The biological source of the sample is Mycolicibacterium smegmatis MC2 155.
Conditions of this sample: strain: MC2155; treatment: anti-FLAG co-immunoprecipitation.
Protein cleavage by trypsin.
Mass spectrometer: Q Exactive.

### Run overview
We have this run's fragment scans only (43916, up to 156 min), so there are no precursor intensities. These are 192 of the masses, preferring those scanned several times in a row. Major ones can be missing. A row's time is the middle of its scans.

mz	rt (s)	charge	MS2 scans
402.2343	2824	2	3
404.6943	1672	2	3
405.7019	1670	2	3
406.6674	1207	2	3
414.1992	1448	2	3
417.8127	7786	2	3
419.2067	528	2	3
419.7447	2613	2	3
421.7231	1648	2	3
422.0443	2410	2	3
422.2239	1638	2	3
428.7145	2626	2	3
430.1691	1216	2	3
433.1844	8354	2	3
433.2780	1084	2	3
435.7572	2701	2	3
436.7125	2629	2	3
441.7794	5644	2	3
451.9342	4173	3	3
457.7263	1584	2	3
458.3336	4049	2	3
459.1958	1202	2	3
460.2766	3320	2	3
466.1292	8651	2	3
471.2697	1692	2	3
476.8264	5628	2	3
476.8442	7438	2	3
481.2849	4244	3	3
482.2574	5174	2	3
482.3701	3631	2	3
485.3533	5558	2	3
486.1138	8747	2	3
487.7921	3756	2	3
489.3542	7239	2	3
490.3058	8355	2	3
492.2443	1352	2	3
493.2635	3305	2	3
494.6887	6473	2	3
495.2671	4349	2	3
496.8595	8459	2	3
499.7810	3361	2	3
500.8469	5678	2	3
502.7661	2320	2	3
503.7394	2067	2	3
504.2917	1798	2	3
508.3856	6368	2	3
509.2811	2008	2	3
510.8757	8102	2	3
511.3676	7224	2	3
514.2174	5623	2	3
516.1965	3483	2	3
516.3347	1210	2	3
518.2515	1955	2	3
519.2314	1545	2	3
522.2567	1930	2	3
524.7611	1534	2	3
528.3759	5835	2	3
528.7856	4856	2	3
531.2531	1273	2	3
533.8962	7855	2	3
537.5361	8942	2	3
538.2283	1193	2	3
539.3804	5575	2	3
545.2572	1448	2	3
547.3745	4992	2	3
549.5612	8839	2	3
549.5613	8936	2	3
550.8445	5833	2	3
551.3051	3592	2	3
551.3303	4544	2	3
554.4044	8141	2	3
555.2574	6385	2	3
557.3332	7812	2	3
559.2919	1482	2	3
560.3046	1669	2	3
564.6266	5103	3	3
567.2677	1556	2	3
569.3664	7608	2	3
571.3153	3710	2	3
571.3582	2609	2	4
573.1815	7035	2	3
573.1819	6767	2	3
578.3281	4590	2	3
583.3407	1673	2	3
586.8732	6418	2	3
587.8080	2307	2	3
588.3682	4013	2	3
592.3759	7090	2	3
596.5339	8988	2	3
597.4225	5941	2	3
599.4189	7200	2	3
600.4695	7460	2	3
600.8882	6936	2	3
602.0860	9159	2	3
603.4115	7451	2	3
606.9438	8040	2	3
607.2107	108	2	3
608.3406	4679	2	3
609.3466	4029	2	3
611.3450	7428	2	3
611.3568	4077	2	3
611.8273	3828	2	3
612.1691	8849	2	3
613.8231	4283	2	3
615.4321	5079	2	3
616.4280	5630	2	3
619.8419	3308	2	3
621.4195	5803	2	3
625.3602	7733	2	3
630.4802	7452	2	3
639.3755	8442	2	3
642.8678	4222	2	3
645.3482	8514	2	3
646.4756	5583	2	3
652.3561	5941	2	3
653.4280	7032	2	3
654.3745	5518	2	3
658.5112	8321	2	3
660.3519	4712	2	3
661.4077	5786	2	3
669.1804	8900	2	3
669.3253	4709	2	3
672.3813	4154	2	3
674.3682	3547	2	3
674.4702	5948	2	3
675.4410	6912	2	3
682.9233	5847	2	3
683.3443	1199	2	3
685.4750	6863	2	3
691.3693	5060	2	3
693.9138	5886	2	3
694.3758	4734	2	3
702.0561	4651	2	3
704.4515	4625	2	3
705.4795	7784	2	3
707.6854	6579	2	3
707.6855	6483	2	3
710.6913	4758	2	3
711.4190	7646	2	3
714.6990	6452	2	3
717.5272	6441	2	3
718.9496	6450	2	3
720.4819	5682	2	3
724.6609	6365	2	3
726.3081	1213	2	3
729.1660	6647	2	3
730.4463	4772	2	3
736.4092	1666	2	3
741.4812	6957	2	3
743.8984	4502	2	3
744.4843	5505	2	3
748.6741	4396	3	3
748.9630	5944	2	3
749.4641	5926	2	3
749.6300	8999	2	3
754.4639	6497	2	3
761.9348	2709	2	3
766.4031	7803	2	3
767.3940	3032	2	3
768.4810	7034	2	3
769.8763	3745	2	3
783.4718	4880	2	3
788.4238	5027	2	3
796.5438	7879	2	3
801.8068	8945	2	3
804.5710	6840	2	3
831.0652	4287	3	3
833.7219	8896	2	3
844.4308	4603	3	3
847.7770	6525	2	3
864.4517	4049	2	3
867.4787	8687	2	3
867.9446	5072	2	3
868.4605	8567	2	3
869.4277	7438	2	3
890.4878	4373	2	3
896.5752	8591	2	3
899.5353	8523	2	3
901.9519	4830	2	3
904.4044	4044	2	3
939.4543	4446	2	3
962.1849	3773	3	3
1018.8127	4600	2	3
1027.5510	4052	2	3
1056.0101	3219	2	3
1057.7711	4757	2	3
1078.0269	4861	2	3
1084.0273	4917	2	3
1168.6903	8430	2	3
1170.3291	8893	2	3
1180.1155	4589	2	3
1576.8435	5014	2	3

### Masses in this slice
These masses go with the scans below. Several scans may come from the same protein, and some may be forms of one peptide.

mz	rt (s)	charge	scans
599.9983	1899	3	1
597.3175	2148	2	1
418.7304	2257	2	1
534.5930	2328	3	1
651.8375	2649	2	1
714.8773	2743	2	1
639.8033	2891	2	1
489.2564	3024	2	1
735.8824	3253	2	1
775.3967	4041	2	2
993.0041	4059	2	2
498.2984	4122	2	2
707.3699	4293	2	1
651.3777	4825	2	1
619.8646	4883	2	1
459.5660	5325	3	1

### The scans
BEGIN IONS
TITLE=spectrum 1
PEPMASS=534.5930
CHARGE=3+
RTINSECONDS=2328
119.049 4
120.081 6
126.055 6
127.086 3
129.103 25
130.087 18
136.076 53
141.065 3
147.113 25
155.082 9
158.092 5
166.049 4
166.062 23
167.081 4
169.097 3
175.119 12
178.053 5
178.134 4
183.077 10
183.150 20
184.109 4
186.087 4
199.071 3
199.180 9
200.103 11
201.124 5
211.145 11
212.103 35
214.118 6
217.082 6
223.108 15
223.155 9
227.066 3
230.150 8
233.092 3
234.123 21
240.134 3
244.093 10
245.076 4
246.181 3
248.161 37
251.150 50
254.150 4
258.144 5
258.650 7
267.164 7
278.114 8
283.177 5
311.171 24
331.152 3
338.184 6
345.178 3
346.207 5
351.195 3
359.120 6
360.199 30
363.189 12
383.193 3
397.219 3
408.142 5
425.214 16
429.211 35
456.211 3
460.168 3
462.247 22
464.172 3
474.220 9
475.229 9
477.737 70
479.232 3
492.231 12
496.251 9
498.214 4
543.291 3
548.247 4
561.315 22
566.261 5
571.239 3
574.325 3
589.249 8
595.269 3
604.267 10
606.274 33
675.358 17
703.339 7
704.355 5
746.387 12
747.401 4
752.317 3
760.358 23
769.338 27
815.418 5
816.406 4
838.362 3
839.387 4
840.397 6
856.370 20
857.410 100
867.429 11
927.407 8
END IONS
Interpreted peaks: 129.103 (y1-18), 130.087 (y1-17), 136.076 (immonium Y), 147.113 (y1), 223.155 (a2), 230.150 (y2-18), 248.161 (y2), 251.150 (b2), 311.171 (internal-PNV), 338.184 (b6^2+), 345.178 (y3-18), 359.120 (internal-NED), 363.189 (y3), 425.214 (internal-PNVN), 460.168 (internal-NEDT), 462.247 (b4), 474.220 (y4-18), 492.231 (y4), 496.251 (internal-PNVNA), 561.315 (b5), 589.249 (y5-17), 606.274 (y5), 675.358 (b6), 752.317 (y6-17), 769.338 (y6), 815.418 (b8-18), 816.406 (b8-17), 838.362 (y7-18), 856.370 (y7), 927.407 (y8)
Potential peptides:
1) IHPNVNASYNEDTK | confident
Source protein: Dihydrolipoamide acetyltransferase component of pyruvate dehydrogenase complex (sucB, I7GD73)

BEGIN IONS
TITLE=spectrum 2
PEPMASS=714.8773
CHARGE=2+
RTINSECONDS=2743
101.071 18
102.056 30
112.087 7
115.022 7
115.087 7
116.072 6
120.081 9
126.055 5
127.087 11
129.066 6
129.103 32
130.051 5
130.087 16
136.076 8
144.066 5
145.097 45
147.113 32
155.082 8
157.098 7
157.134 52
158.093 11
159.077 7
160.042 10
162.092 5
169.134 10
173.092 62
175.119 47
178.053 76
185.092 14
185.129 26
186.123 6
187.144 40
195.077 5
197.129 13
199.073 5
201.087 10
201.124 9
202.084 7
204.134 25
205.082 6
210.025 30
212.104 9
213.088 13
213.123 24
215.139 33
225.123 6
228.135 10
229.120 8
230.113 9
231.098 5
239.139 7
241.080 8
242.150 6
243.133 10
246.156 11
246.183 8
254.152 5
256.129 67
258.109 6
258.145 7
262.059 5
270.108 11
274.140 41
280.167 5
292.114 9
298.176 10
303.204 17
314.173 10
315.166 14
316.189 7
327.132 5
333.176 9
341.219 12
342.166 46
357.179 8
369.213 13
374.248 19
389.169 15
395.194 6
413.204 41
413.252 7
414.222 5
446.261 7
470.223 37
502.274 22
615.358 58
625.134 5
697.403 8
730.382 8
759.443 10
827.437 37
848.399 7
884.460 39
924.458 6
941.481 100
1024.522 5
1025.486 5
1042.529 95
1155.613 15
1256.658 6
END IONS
Interpreted peaks: 101.071 (immonium Q), 112.087 (immonium R-17), 145.097 (a2), 155.082 (b2-18), 158.093 (y1-17), 173.092 (b2), 175.119 (y1), 212.104 (internal-GGP), 246.156 (y2), 256.129 (b3-18), 270.108 (internal-GPD), 274.140 (b3), 298.176 (internal-TLT-18), 316.189 (internal-TLT), 327.132 (internal-GGPD), 357.179 (internal-DLQ), 369.213 (b4-18), 414.222 (y7^2+), 502.274 (y4), 615.358 (y5), 730.382 (y6), 827.437 (y7), 884.460 (y8), 924.458 (y9-17), 941.481 (y9), 1024.522 (y10-18), 1042.529 (y10), 1155.613 (y11), 1256.658 (y12)
Potential peptides:
1) TATLTGGPDLQQAR | confident
Source protein: (S)-3-amino-2-methylpropionate transaminase (gabT, A0R6V5)

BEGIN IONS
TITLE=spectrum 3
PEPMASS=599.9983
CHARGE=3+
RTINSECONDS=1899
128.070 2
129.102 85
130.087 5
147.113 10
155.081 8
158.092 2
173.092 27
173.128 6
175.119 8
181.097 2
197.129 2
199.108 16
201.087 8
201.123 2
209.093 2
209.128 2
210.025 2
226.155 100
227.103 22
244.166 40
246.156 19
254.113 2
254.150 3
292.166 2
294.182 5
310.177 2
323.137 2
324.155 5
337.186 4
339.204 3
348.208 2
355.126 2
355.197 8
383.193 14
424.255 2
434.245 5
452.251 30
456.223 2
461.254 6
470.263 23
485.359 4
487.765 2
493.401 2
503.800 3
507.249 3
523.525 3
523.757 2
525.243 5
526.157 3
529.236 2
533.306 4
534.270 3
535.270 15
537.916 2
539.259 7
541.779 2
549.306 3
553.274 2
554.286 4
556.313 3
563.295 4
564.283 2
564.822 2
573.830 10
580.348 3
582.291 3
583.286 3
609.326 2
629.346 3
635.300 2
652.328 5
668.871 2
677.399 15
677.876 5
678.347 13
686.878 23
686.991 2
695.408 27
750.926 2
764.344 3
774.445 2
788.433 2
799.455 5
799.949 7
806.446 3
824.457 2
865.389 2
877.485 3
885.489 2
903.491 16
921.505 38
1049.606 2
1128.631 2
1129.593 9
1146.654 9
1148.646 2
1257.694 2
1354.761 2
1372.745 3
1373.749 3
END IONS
Interpreted peaks: 129.102 (y1-18), 130.087 (y1-17), 147.113 (y1), 173.092 (a2), 199.108 (internal-EP-28), 201.087 (b2), 209.093 (internal-EP-18), 226.155 (y2-18), 227.103 (internal-EP), 244.166 (y2), 324.155 (internal-PEP), 339.204 (y6-18^2+), 348.208 (y6^2+), 355.197 (y3-18), 452.251 (y4-18), 461.254 (y8^2+), 470.263 (y4), 487.765 (b9^2+), 533.306 (y14^3+), 549.306 (internal-PKPEP), 564.822 (y10-18^2+), 573.830 (y10^2+), 580.348 (y5-18), 629.346 (y11-18^2+), 635.300 (b6-17), 652.328 (b6), 677.399 (y6-18), 677.876 (y12-18^2+), 678.347 (internal-PEPKPE), 686.878 (y12^2+), 695.408 (y6), 750.926 (y13^2+), 799.455 (y14^2+), 799.949 (y14^2+ isotope), 806.446 (y7-18), 824.457 (y7), 877.485 (b8), 903.491 (y8-18), 921.505 (y8), 1049.606 (y9), 1128.631 (y10-18), 1146.654 (y10), 1257.694 (y11-18), 1372.745 (y12), 1373.749 (y12 isotope)
Potential peptides:
1) AEPKPEPKPEPKPEPK | confident
Source protein: Dihydrolipoamide acetyltransferase component of pyruvate dehydrogenase complex (sucB, I7GD73)

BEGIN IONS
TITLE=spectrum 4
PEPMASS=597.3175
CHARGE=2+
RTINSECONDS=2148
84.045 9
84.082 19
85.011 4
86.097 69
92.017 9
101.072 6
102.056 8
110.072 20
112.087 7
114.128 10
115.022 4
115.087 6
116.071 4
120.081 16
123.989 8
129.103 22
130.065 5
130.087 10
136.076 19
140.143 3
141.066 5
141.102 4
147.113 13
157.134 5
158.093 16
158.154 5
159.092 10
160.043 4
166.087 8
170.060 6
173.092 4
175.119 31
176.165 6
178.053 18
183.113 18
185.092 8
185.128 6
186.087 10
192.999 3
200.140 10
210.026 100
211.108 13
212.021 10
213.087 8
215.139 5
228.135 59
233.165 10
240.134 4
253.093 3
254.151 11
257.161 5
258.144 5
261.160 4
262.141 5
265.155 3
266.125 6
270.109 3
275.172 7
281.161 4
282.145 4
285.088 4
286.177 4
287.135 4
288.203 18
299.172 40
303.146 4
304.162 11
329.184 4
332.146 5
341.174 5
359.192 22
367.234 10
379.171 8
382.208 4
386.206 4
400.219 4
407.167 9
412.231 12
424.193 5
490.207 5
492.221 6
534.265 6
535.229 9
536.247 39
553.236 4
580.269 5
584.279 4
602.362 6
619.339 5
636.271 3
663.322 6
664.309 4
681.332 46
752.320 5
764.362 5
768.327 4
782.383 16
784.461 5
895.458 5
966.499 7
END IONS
Interpreted peaks: 84.045 (immonium Q-17), 84.082 (immonium K-17), 86.097 (immonium L/I), 101.072 (immonium Q), 110.072 (immonium H), 129.103 (y1-18), 130.087 (y1-17), 147.113 (y1), 200.140 (a2), 211.108 (b2-17), 228.135 (b2), 257.161 (y2-18), 258.144 (y2-17), 270.109 (internal-PGD), 275.172 (y2), 281.161 (b3-18), 282.145 (b3-17), 286.177 (internal-ALT), 299.172 (b3), 400.219 (internal-NALT), 407.167 (internal-PGDH), 412.231 (y3), 535.229 (internal-PGDHQ), 584.279 (y5), 663.322 (y6-18), 664.309 (y6-17), 681.332 (y6), 764.362 (y7-18), 782.383 (y7), 895.458 (y8), 966.499 (y9)
Potential peptides:
1) LNALTPGDHQK | confident
Source protein: (S)-3-amino-2-methylpropionate transaminase (gabT, A0R6V5)

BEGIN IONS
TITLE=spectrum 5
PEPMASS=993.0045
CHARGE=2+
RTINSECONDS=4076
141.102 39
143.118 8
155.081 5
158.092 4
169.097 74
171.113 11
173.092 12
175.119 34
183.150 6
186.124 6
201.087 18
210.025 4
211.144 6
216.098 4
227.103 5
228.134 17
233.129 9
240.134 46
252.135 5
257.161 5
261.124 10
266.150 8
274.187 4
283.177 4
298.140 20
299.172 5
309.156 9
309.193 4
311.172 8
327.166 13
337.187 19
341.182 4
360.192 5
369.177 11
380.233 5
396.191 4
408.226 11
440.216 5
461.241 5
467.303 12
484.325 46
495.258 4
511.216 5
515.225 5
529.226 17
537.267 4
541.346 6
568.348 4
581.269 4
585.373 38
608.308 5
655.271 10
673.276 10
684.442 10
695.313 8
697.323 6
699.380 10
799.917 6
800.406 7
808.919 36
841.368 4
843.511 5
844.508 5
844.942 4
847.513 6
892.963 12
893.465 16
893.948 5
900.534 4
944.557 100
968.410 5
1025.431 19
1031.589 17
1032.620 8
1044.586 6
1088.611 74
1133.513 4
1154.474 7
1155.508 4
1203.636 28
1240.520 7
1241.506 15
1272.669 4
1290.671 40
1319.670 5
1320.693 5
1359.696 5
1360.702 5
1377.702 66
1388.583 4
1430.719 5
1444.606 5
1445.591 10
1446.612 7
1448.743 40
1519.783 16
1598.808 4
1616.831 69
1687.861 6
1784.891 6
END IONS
Interpreted peaks: 141.102 (internal-PA-28), 158.092 (y1-17), 169.097 (internal-PA), 173.092 (a2), 175.119 (y1), 183.150 (internal-PL-28), 201.087 (b2), 211.144 (internal-PL), 227.103 (internal-EP), 233.129 (internal-PY-28), 240.134 (internal-APA), 257.161 (y2-17), 261.124 (internal-PY), 266.150 (internal-PAP), 274.187 (y2), 298.140 (b3), 311.172 (internal-APAA), 327.166 (internal-PAAS), 337.187 (internal-PAPA), 341.182 (a4), 360.192 (internal-PYV), 369.177 (b4), 408.226 (internal-PAPAA), 461.241 (internal-PYVT), 467.303 (y4-17), 484.325 (y4), 495.258 (internal-PAPAAS), 529.226 (internal-PAASSD), 537.267 (b6), 568.348 (y5-17), 585.373 (y5), 608.308 (b7), 684.442 (y6), 799.917 (y16-18^2+), 800.406 (y16-17^2+), 808.919 (y16^2+), 892.963 (y18^2+), 893.465 (y18^2+ isotope), 944.557 (y8), 1031.589 (y9), 1088.611 (y10), 1203.636 (y11), 1272.669 (y12-18), 1290.671 (y12), 1359.696 (y13-18), 1360.702 (y13-18 isotope), 1377.702 (y13), 1430.719 (y14-18), 1448.743 (y14), 1519.783 (y15), 1598.808 (y16-18), 1616.831 (y16), 1687.861 (y17)
Potential peptides:
1) AEPAPAASSDGSPYVTPLVR | confident
Source protein: Dihydrolipoamide acetyltransferase component of pyruvate dehydrogenase complex (sucB, I7GD73)

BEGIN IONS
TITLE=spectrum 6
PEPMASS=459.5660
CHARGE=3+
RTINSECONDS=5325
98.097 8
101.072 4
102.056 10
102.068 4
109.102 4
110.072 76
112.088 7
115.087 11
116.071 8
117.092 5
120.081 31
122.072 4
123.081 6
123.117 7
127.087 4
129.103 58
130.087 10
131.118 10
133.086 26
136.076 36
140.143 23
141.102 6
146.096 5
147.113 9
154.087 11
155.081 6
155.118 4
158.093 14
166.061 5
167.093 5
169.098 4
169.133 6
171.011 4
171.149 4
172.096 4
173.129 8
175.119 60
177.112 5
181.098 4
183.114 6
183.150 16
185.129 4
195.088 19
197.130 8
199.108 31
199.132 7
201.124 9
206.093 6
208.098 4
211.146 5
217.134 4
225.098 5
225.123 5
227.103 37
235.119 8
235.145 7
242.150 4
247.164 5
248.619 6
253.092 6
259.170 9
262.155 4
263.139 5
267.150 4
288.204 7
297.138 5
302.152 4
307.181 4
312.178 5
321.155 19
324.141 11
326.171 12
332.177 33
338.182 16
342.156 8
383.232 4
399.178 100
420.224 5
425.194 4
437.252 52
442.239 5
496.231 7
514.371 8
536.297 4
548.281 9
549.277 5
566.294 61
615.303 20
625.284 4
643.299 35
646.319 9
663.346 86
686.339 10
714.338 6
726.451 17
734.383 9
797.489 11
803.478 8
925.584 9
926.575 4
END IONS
Interpreted peaks: 102.056 (immonium E), 110.072 (immonium H), 112.088 (immonium R-17), 120.081 (immonium F), 127.087 (internal-GP-28), 136.076 (immonium Y), 141.102 (internal-AP-28), 155.081 (internal-GP), 158.093 (y1-17), 167.093 (a2), 169.098 (internal-AP), 175.119 (y1), 195.088 (b2), 199.108 (internal-PE-28), 227.103 (internal-PE), 235.145 (internal-VY-28), 248.619 (b5^2+), 263.139 (internal-VY), 302.152 (internal-FGP), 321.155 (y2-17), 326.171 (internal-PEV), 332.177 (y5^2+), 338.182 (y2), 342.156 (b3), 399.178 (b4), 420.224 (y3-17), 437.252 (y3), 496.231 (b5), 548.281 (y4-18), 566.294 (y4), 615.303 (a6), 625.284 (b6-18), 643.299 (b6), 646.319 (y5-17), 663.346 (y5), 686.339 (a7), 714.338 (b7), 734.383 (y6)
Potential peptides:
1) HGFGPFAPEVYR | confident
Source protein: (S)-3-amino-2-methylpropionate transaminase (gabT, A0R6V5)

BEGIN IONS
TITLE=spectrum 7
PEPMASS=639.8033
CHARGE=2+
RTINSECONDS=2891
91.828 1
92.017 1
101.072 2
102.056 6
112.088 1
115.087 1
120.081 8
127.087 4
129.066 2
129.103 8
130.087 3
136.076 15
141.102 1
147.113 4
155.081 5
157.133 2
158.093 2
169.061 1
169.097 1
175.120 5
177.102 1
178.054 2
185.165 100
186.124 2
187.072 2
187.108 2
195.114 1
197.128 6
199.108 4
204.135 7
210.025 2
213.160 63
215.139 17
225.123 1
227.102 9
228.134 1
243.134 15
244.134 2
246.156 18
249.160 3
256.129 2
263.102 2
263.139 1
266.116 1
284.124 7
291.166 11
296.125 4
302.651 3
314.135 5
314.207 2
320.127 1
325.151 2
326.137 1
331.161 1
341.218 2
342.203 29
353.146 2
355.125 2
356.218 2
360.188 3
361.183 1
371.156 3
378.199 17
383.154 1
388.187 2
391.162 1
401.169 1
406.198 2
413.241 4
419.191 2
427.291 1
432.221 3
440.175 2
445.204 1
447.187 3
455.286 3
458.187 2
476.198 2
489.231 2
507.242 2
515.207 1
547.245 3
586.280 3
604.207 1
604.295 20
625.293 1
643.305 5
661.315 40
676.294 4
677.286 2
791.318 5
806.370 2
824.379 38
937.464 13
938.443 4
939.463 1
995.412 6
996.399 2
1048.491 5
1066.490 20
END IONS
Interpreted peaks: 102.056 (immonium E), 112.088 (immonium R-17), 120.081 (immonium F), 158.093 (y1-17), 175.120 (y1), 185.165 (a2), 213.160 (b2), 246.156 (y2), 320.127 (internal-GFD), 341.218 (b4), 361.183 (y3), 391.162 (internal-AGFD), 432.221 (y4), 547.245 (y5), 676.294 (y6), 791.318 (y7), 995.412 (y9)
Potential peptides:
1) VLAGFDEDADAR | confident
Source protein: Signal peptide peptidase SppA, 67K type (sppA, A0QSH0)
Looks chimeric with: VIEIYGPESSGK [z=2] - 147.113 (y1), 204.135 (y2), 291.166 (y3), 342.203 (b3), 378.199 (y4), 455.286 (b4), 507.242 (y5), 604.295 (y6), 661.315 (y7), 824.379 (y8), 937.464 (y9)

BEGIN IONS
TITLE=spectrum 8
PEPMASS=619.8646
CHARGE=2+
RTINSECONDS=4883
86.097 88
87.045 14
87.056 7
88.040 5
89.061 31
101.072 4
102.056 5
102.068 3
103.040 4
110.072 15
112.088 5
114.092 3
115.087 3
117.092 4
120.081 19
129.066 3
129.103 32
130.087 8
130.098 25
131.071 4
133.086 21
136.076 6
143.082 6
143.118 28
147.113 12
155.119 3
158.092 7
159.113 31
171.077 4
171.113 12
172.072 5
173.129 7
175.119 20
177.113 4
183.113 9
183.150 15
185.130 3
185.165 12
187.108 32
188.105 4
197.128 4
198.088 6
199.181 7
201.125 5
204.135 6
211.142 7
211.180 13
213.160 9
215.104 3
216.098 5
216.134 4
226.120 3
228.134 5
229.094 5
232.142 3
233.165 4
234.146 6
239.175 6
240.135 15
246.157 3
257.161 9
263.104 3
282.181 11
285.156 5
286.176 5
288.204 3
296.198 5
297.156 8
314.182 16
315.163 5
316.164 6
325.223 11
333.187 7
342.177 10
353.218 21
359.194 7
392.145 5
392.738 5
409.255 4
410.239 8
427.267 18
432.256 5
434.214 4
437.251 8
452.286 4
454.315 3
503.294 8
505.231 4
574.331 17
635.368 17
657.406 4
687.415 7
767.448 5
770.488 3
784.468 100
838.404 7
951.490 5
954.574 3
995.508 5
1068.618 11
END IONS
Interpreted peaks: 86.097 (immonium L/I), 112.088 (immonium R-17), 143.118 (a2), 158.092 (y1-17), 171.113 (b2), 172.072 (internal-GGG), 175.119 (y1), 228.134 (b3), 232.142 (y2), 257.161 (a4), 282.181 (internal-PLA), 285.156 (b4), 314.182 (a5), 316.164 (y3-17), 333.187 (y3), 342.177 (b5), 353.218 (internal-PLAA), 392.738 (y8^2+), 432.256 (y4), 437.251 (b6-18), 452.286 (internal-PLAAV), 503.294 (y5), 574.331 (y6), 687.415 (y7), 767.448 (y8-17), 784.468 (y8), 954.574 (y10), 1068.618 (y12)
Potential peptides:
1) GLGGGLPLAAVTGR | confident
Source protein: (S)-3-amino-2-methylpropionate transaminase (gabT, A0R6V5)

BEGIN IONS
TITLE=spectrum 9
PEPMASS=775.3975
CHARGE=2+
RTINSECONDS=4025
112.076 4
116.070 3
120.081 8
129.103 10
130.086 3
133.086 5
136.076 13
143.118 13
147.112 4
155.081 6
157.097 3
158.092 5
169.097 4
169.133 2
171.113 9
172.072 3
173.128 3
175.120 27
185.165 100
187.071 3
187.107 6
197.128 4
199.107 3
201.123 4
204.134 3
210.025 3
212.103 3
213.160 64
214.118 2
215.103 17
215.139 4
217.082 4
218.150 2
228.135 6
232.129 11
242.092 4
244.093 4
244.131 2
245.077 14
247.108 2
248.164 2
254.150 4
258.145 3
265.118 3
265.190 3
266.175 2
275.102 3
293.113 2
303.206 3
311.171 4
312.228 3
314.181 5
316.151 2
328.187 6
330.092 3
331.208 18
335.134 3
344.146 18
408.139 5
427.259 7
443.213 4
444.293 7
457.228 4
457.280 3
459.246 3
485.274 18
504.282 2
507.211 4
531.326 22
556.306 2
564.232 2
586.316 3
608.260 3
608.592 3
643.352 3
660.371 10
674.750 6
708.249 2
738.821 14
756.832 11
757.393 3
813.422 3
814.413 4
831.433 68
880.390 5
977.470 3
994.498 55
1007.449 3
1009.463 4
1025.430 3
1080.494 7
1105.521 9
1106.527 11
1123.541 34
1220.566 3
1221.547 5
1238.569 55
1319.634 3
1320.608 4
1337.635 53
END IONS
Interpreted peaks: 129.103 (internal-GV-28), 136.076 (immonium Y), 143.118 (internal-IG-28), 157.097 (internal-GV), 158.092 (y1-17), 171.113 (internal-IG), 172.072 (internal-GN), 173.128 (internal-SI-28), 175.120 (y1), 185.165 (a2), 187.107 (internal-VD-28), 201.123 (internal-SI), 213.160 (b2), 215.103 (internal-VD), 217.082 (internal-ES), 244.093 (internal-NE), 245.077 (internal-DE), 258.145 (internal-SIG), 265.118 (internal-EY-28), 275.102 (internal-EY-18), 293.113 (internal-EY), 312.228 (b3), 314.181 (y3-17), 328.187 (internal-IVD), 331.208 (y3), 335.134 (internal-YGN), 344.146 (internal-VDE), 408.139 (internal-DEY), 427.259 (b4), 444.293 (y4), 457.228 (internal-IVDE), 507.211 (internal-VDEY), 531.326 (y5), 660.371 (y6), 757.393 (y7-17), 813.422 (y8-18), 814.413 (y8-17), 831.433 (y8), 977.470 (y9-17), 994.498 (y9), 1105.521 (y10-18), 1106.527 (y10-18 isotope), 1123.541 (y10), 1220.566 (y11-18), 1221.547 (y11-17), 1238.569 (y11), 1319.634 (y12-18), 1320.608 (y12-17), 1337.635 (y12)
Potential peptides:
1) VIVDEYGNESIGVR | confident
Source protein: Dihydrolipoamide acetyltransferase component of pyruvate dehydrogenase complex (sucB, I7GD73)

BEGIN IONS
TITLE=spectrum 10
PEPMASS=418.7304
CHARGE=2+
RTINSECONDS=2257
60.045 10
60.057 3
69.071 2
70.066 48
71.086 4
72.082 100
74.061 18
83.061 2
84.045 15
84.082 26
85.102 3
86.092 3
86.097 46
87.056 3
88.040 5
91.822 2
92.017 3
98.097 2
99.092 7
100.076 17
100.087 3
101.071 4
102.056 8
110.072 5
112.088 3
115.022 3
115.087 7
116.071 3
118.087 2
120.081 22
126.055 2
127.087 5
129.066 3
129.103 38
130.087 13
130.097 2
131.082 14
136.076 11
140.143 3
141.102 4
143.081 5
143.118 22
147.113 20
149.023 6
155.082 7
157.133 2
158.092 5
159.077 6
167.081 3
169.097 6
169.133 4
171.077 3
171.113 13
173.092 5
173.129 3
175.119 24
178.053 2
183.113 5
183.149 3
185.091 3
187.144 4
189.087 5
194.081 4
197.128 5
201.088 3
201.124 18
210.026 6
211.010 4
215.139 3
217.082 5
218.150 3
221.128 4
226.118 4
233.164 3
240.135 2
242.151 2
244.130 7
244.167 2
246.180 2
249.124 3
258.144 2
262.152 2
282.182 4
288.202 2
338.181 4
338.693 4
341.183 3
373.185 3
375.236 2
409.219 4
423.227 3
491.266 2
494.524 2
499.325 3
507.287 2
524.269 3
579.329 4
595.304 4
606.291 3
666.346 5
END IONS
Interpreted peaks: 72.082 (immonium V), 74.061 (immonium T), 84.045 (immonium E-18), 84.082 (immonium K-17), 102.056 (immonium E), 120.081 (immonium F), 129.103 (y1-18), 130.087 (y1-17), 143.118 (a2), 147.113 (y1), 171.113 (b2), 226.118 (internal-AAT-18), 242.151 (b3), 244.130 (internal-AAT), 258.144 (y2-18), 423.227 (y3), 524.269 (y4), 595.304 (y5), 666.346 (y6)
Potential peptides:
1) VAAATFEK | confident
Source protein: Amidase (amiD, I7FF89)

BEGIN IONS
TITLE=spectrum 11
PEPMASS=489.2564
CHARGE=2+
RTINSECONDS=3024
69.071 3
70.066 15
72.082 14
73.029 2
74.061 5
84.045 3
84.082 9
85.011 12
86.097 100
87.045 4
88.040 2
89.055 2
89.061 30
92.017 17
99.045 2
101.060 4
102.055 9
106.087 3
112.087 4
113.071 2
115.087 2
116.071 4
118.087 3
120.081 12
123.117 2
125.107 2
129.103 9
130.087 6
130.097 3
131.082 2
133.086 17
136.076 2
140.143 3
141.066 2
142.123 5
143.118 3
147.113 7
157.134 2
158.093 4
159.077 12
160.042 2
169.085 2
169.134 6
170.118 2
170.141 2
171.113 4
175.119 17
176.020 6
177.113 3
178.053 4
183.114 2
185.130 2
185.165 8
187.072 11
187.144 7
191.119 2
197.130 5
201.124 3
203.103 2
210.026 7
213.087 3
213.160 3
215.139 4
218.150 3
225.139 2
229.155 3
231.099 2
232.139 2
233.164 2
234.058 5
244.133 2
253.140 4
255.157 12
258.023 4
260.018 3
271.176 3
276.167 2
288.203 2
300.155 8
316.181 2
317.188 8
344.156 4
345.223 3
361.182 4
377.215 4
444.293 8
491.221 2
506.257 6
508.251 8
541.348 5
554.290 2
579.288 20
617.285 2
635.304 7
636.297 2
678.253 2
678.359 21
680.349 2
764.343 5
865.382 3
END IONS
Interpreted peaks: 72.082 (immonium V), 84.045 (immonium E-18), 86.097 (immonium L/I), 88.040 (a1), 102.055 (immonium E), 112.087 (immonium R-17), 120.081 (immonium F), 158.093 (y1-17), 159.077 (a2), 175.119 (y1), 187.072 (b2), 300.155 (b3), 344.156 (y3-17), 361.182 (y3), 491.221 (y4-17), 508.251 (y4), 579.288 (y5), 678.359 (y6)
Potential peptides:
1) DAIVAFGER | fairly confident
Source protein: Signal peptide peptidase SppA, 67K type (sppA, A0QSH0)
Looks chimeric with: LTEEETTR [z=2] - 215.139 (b2), 276.167 (y2), 377.215 (y3), 506.257 (y4), 635.304 (y5), 764.343 (y6)

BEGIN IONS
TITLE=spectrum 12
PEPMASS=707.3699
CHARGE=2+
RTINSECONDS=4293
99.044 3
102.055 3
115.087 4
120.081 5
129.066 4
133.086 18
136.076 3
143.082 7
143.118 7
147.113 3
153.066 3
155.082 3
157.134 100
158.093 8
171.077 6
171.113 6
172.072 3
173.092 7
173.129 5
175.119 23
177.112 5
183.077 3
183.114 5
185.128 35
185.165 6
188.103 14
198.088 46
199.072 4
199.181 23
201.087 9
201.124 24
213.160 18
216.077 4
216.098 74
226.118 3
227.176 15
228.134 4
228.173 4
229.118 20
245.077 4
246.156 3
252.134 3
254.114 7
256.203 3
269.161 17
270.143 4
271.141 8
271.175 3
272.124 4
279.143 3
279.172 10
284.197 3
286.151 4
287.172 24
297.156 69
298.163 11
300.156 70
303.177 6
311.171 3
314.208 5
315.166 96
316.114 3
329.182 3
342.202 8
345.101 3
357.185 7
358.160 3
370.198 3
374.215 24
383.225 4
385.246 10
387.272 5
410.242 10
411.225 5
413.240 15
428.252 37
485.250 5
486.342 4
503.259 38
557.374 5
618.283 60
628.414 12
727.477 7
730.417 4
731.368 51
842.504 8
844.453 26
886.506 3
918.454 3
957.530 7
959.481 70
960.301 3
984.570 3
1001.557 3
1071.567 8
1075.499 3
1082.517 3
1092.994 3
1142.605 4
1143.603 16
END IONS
Interpreted peaks: 102.055 (a1), 158.093 (y1-17), 173.092 (a2), 175.119 (y1), 183.077 (b2-18), 201.087 (b2), 254.114 (b3-18), 271.175 (y2-17), 272.124 (b3), 387.272 (y3), 413.240 (y8-17^2+), 486.342 (y4), 557.374 (y5), 628.414 (y6), 727.477 (y7), 842.504 (y8), 957.530 (y9), 1071.567 (y10), 1142.605 (y11)
Potential peptides:
1) EAAANDDVAAVVLR | fairly confident
Source protein: Signal peptide peptidase SppA, 67K type (sppA, A0QSH0)

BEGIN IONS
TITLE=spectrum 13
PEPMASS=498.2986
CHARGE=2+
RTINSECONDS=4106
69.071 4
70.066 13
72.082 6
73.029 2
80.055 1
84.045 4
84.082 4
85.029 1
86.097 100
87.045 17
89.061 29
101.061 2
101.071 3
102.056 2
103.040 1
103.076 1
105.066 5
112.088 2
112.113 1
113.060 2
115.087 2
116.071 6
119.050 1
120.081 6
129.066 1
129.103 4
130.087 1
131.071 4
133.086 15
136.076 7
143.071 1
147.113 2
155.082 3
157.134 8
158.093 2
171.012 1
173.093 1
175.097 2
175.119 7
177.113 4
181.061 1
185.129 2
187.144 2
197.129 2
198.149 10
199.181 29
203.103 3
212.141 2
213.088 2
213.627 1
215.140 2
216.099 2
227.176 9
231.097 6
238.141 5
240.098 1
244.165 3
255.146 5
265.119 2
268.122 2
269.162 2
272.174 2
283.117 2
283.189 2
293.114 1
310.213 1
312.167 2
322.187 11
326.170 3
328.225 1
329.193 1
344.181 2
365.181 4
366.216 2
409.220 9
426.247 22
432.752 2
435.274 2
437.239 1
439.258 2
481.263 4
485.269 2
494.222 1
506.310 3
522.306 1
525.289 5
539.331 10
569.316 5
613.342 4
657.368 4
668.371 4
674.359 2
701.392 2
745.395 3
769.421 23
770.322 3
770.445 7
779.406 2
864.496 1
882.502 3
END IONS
Interpreted peaks: 70.066 (immonium P), 84.045 (immonium E-18), 86.097 (immonium L/I), 102.056 (immonium E), 112.088 (immonium R-17), 155.082 (internal-PG), 158.093 (y1-17), 175.119 (y1), 187.144 (internal-LT-28), 197.129 (internal-LT-18), 199.181 (a2), 203.103 (internal-TE-28), 213.088 (internal-TE-18), 213.627 (y4^2+), 215.140 (internal-LT), 227.176 (b2), 231.097 (internal-TE), 255.146 (y2-17), 272.174 (y2), 310.213 (b3-18), 312.167 (y3-17), 326.170 (internal-LTE-18), 328.225 (b3), 329.193 (y3), 344.181 (internal-LTE), 409.220 (y4-17), 426.247 (y4), 432.752 (y8-18^2+), 439.258 (b4-18), 522.306 (y5-17), 539.331 (y5), 668.371 (y6), 769.421 (y7), 864.496 (y8-18), 882.502 (y8)
Potential peptides:
1) ILTEIPGPR | confident
Source protein: (S)-3-amino-2-methylpropionate transaminase (gabT, A0R6V5)

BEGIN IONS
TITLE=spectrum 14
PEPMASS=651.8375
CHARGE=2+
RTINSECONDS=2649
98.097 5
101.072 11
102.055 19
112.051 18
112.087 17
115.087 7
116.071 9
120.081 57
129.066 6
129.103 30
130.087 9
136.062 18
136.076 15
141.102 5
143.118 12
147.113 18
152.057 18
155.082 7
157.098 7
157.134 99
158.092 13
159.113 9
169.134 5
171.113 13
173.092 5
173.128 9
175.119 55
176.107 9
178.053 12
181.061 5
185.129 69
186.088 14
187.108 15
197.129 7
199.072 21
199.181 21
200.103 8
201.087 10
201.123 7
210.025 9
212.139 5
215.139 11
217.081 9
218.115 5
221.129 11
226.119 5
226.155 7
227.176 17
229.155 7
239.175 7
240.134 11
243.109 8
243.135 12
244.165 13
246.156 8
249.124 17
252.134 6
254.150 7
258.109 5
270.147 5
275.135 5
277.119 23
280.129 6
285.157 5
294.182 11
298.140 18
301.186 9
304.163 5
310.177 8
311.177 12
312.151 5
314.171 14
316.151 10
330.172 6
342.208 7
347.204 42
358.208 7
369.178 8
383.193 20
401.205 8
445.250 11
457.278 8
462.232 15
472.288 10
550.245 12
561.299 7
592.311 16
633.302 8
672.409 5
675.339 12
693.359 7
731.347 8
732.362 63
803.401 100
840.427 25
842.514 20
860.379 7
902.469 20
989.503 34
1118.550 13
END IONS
Interpreted peaks: 102.055 (immonium E), 112.087 (immonium R-17), 157.134 (a2), 158.092 (y1-17), 175.119 (y1), 185.129 (b2), 243.109 (internal-AGN), 246.156 (y2), 298.140 (internal-ESV-18), 314.171 (b3), 316.151 (internal-ESV), 347.204 (y3), 383.193 (b4-18), 401.205 (b4), 462.232 (y4), 561.299 (y5), 675.339 (y6), 732.362 (y7), 803.401 (y8), 902.469 (y9), 989.503 (y10), 1118.550 (y11)
Potential peptides:
1) ALESVAGNVDTAR | confident
Source protein: Conserved transmembrane protein (MSMEI_4373, I7G5A6)

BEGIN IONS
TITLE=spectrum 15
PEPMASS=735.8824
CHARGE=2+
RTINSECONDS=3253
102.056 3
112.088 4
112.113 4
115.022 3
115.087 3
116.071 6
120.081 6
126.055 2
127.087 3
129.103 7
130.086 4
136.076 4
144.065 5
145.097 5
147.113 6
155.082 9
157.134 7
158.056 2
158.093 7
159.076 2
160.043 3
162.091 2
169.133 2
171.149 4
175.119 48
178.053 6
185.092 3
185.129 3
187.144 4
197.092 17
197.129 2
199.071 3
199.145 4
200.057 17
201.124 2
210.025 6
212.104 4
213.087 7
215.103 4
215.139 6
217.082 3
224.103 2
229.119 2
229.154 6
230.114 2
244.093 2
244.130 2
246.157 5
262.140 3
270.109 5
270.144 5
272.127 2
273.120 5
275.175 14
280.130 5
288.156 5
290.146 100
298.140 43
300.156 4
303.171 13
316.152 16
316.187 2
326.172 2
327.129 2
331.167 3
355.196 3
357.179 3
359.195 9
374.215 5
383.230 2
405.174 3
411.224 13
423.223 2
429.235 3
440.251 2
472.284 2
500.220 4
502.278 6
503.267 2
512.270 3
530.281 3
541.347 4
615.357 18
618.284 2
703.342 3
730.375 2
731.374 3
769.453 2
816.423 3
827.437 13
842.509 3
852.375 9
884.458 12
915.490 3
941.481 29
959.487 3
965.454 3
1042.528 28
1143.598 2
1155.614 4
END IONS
Against scan 2, the neutral mass is about 42.01 Da heavier. The peaks in common include scan 2's y2, y4, y5, y7, y8, y9, y10 and y11. Shifted by that mass: that scan's b2 to 215.103, b3 to 316.152.
Interpreted peaks: 112.088 (immonium R-17), 116.071 (a1), 127.087 (internal-GP-28), 144.065 (b1), 155.082 (internal-GP), 158.093 (y1-17), 159.076 (internal-TG), 175.119 (y1), 185.092 (internal-PD-28), 187.144 (internal-TL-28), 197.092 (b2-18), 197.129 (internal-TL-18), 201.124 (internal-DL-28), 212.104 (internal-GGP), 213.087 (internal-PD), 215.103 (b2), 215.139 (internal-TL), 229.119 (internal-DL), 246.157 (y2), 270.109 (internal-GPD), 288.156 (a3), 298.140 (b3-18), 316.152 (b3), 316.187 (internal-TLT), 326.172 (internal-PDL), 327.129 (internal-GGPD), 357.179 (internal-DLQ), 374.215 (y3), 411.224 (b4-18), 429.235 (b4), 502.278 (y4), 512.270 (b5-18), 530.281 (b5), 615.357 (y5), 827.437 (y7), 884.458 (y8), 941.481 (y9), 1042.528 (y10), 1155.614 (y11)
Potential peptides:
1) (ac)-TATLTGGPDLQQAR | confident
Source protein: (S)-3-amino-2-methylpropionate transaminase (gabT, A0R6V5)

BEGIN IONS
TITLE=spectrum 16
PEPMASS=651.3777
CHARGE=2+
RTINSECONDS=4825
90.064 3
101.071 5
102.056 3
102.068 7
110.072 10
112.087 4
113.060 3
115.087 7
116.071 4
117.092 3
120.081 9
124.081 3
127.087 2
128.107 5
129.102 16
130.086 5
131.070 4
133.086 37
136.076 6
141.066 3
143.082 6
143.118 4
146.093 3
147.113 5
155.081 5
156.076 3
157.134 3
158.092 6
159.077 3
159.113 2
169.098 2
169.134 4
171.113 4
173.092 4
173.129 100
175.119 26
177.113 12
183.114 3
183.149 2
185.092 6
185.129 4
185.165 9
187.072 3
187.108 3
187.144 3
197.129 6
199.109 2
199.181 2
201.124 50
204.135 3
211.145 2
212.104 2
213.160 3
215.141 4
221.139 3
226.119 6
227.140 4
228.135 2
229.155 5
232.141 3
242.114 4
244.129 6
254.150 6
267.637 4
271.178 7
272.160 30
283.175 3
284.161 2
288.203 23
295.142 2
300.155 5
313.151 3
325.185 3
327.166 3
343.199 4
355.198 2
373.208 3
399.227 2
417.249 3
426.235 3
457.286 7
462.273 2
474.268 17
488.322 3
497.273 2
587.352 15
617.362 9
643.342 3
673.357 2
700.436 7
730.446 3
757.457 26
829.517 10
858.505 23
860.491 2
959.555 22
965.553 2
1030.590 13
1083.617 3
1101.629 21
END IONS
Interpreted peaks: 102.056 (immonium E), 112.087 (immonium R-17), 115.087 (internal-AA-28), 141.066 (internal-TG-18), 143.082 (internal-AA), 143.118 (internal-GL-28), 155.081 (internal-AT-18), 157.134 (internal-IA-28), 158.092 (y1-17), 159.077 (internal-TG), 171.113 (internal-GL), 173.092 (internal-AT), 173.129 (a2), 175.119 (y1), 183.114 (b2-18), 185.129 (internal-IA), 187.072 (internal-GE), 201.124 (b2), 226.119 (internal-AAT-18), 244.129 (internal-AAT), 254.150 (b3-18), 271.178 (y2-17), 272.160 (b3), 288.203 (y2), 300.155 (internal-IGE), 325.185 (b4-18), 343.199 (b4), 373.208 (internal-TTGL), 417.249 (y3), 426.235 (b5-18), 474.268 (y4), 587.352 (y5), 700.436 (y6), 757.457 (y7), 858.505 (y8), 959.555 (y9), 1030.590 (y10), 1083.617 (y11-18), 1101.629 (y11)
Potential peptides:
1) SIAATTGLIGEIR | confident
Source protein: (S)-3-amino-2-methylpropionate transaminase (gabT, A0R6V5)

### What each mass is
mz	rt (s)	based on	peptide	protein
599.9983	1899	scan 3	AEPKPEPKPEPKPEPK	sucB
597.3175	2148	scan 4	LNALTPGDHQK	gabT
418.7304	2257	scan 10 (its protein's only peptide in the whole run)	VAAATFEK	amiD (rests on one peptide)
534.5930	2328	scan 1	IHPNVNASYNEDTK	sucB
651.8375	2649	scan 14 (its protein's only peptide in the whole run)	ALESVAGNVDTAR	Conserved transmembrane protein (I7G5A6) (rests on one peptide)
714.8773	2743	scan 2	TATLTGGPDLQQAR	gabT
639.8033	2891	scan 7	VLAGFDEDADAR	sppA
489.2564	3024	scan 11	DAIVAFGER	sppA
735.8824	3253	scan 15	(ac)-TATLTGGPDLQQAR	gabT
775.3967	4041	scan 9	VIVDEYGNESIGVR	sucB
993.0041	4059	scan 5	AEPAPAASSDGSPYVTPLVR	sucB
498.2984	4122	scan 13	ILTEIPGPR	gabT
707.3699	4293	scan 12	EAAANDDVAAVVLR	sppA
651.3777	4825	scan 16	SIAATTGLIGEIR	gabT
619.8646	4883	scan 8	GLGGGLPLAAVTGR	gabT
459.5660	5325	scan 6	HGFGPFAPEVYR	gabT

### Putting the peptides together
- Scans 1, 3, 5 and 9: 4 peptides of Dihydrolipoamide acetyltransferase component of pyruvate dehydrogenase complex (sucB, I7GD73). These scans cover residues 228-243, 260-279, 420-433 and 531-544 of its 585 residues.
- Scans 2, 4, 6, 8, 13, 15 and 16: 6 peptides of (S)-3-amino-2-methylpropionate transaminase (gabT, A0R6V5). These scans cover residues 2-15, 17-25, 115-125, 179-190, 296-309 and 364-376 of its 450 residues.
- Scans 7, 11 and 12: 3 peptides of Signal peptide peptidase SppA, 67K type (sppA, A0QSH0). These scans cover residues 102-110, 340-353 and 521-532 of its 594 residues.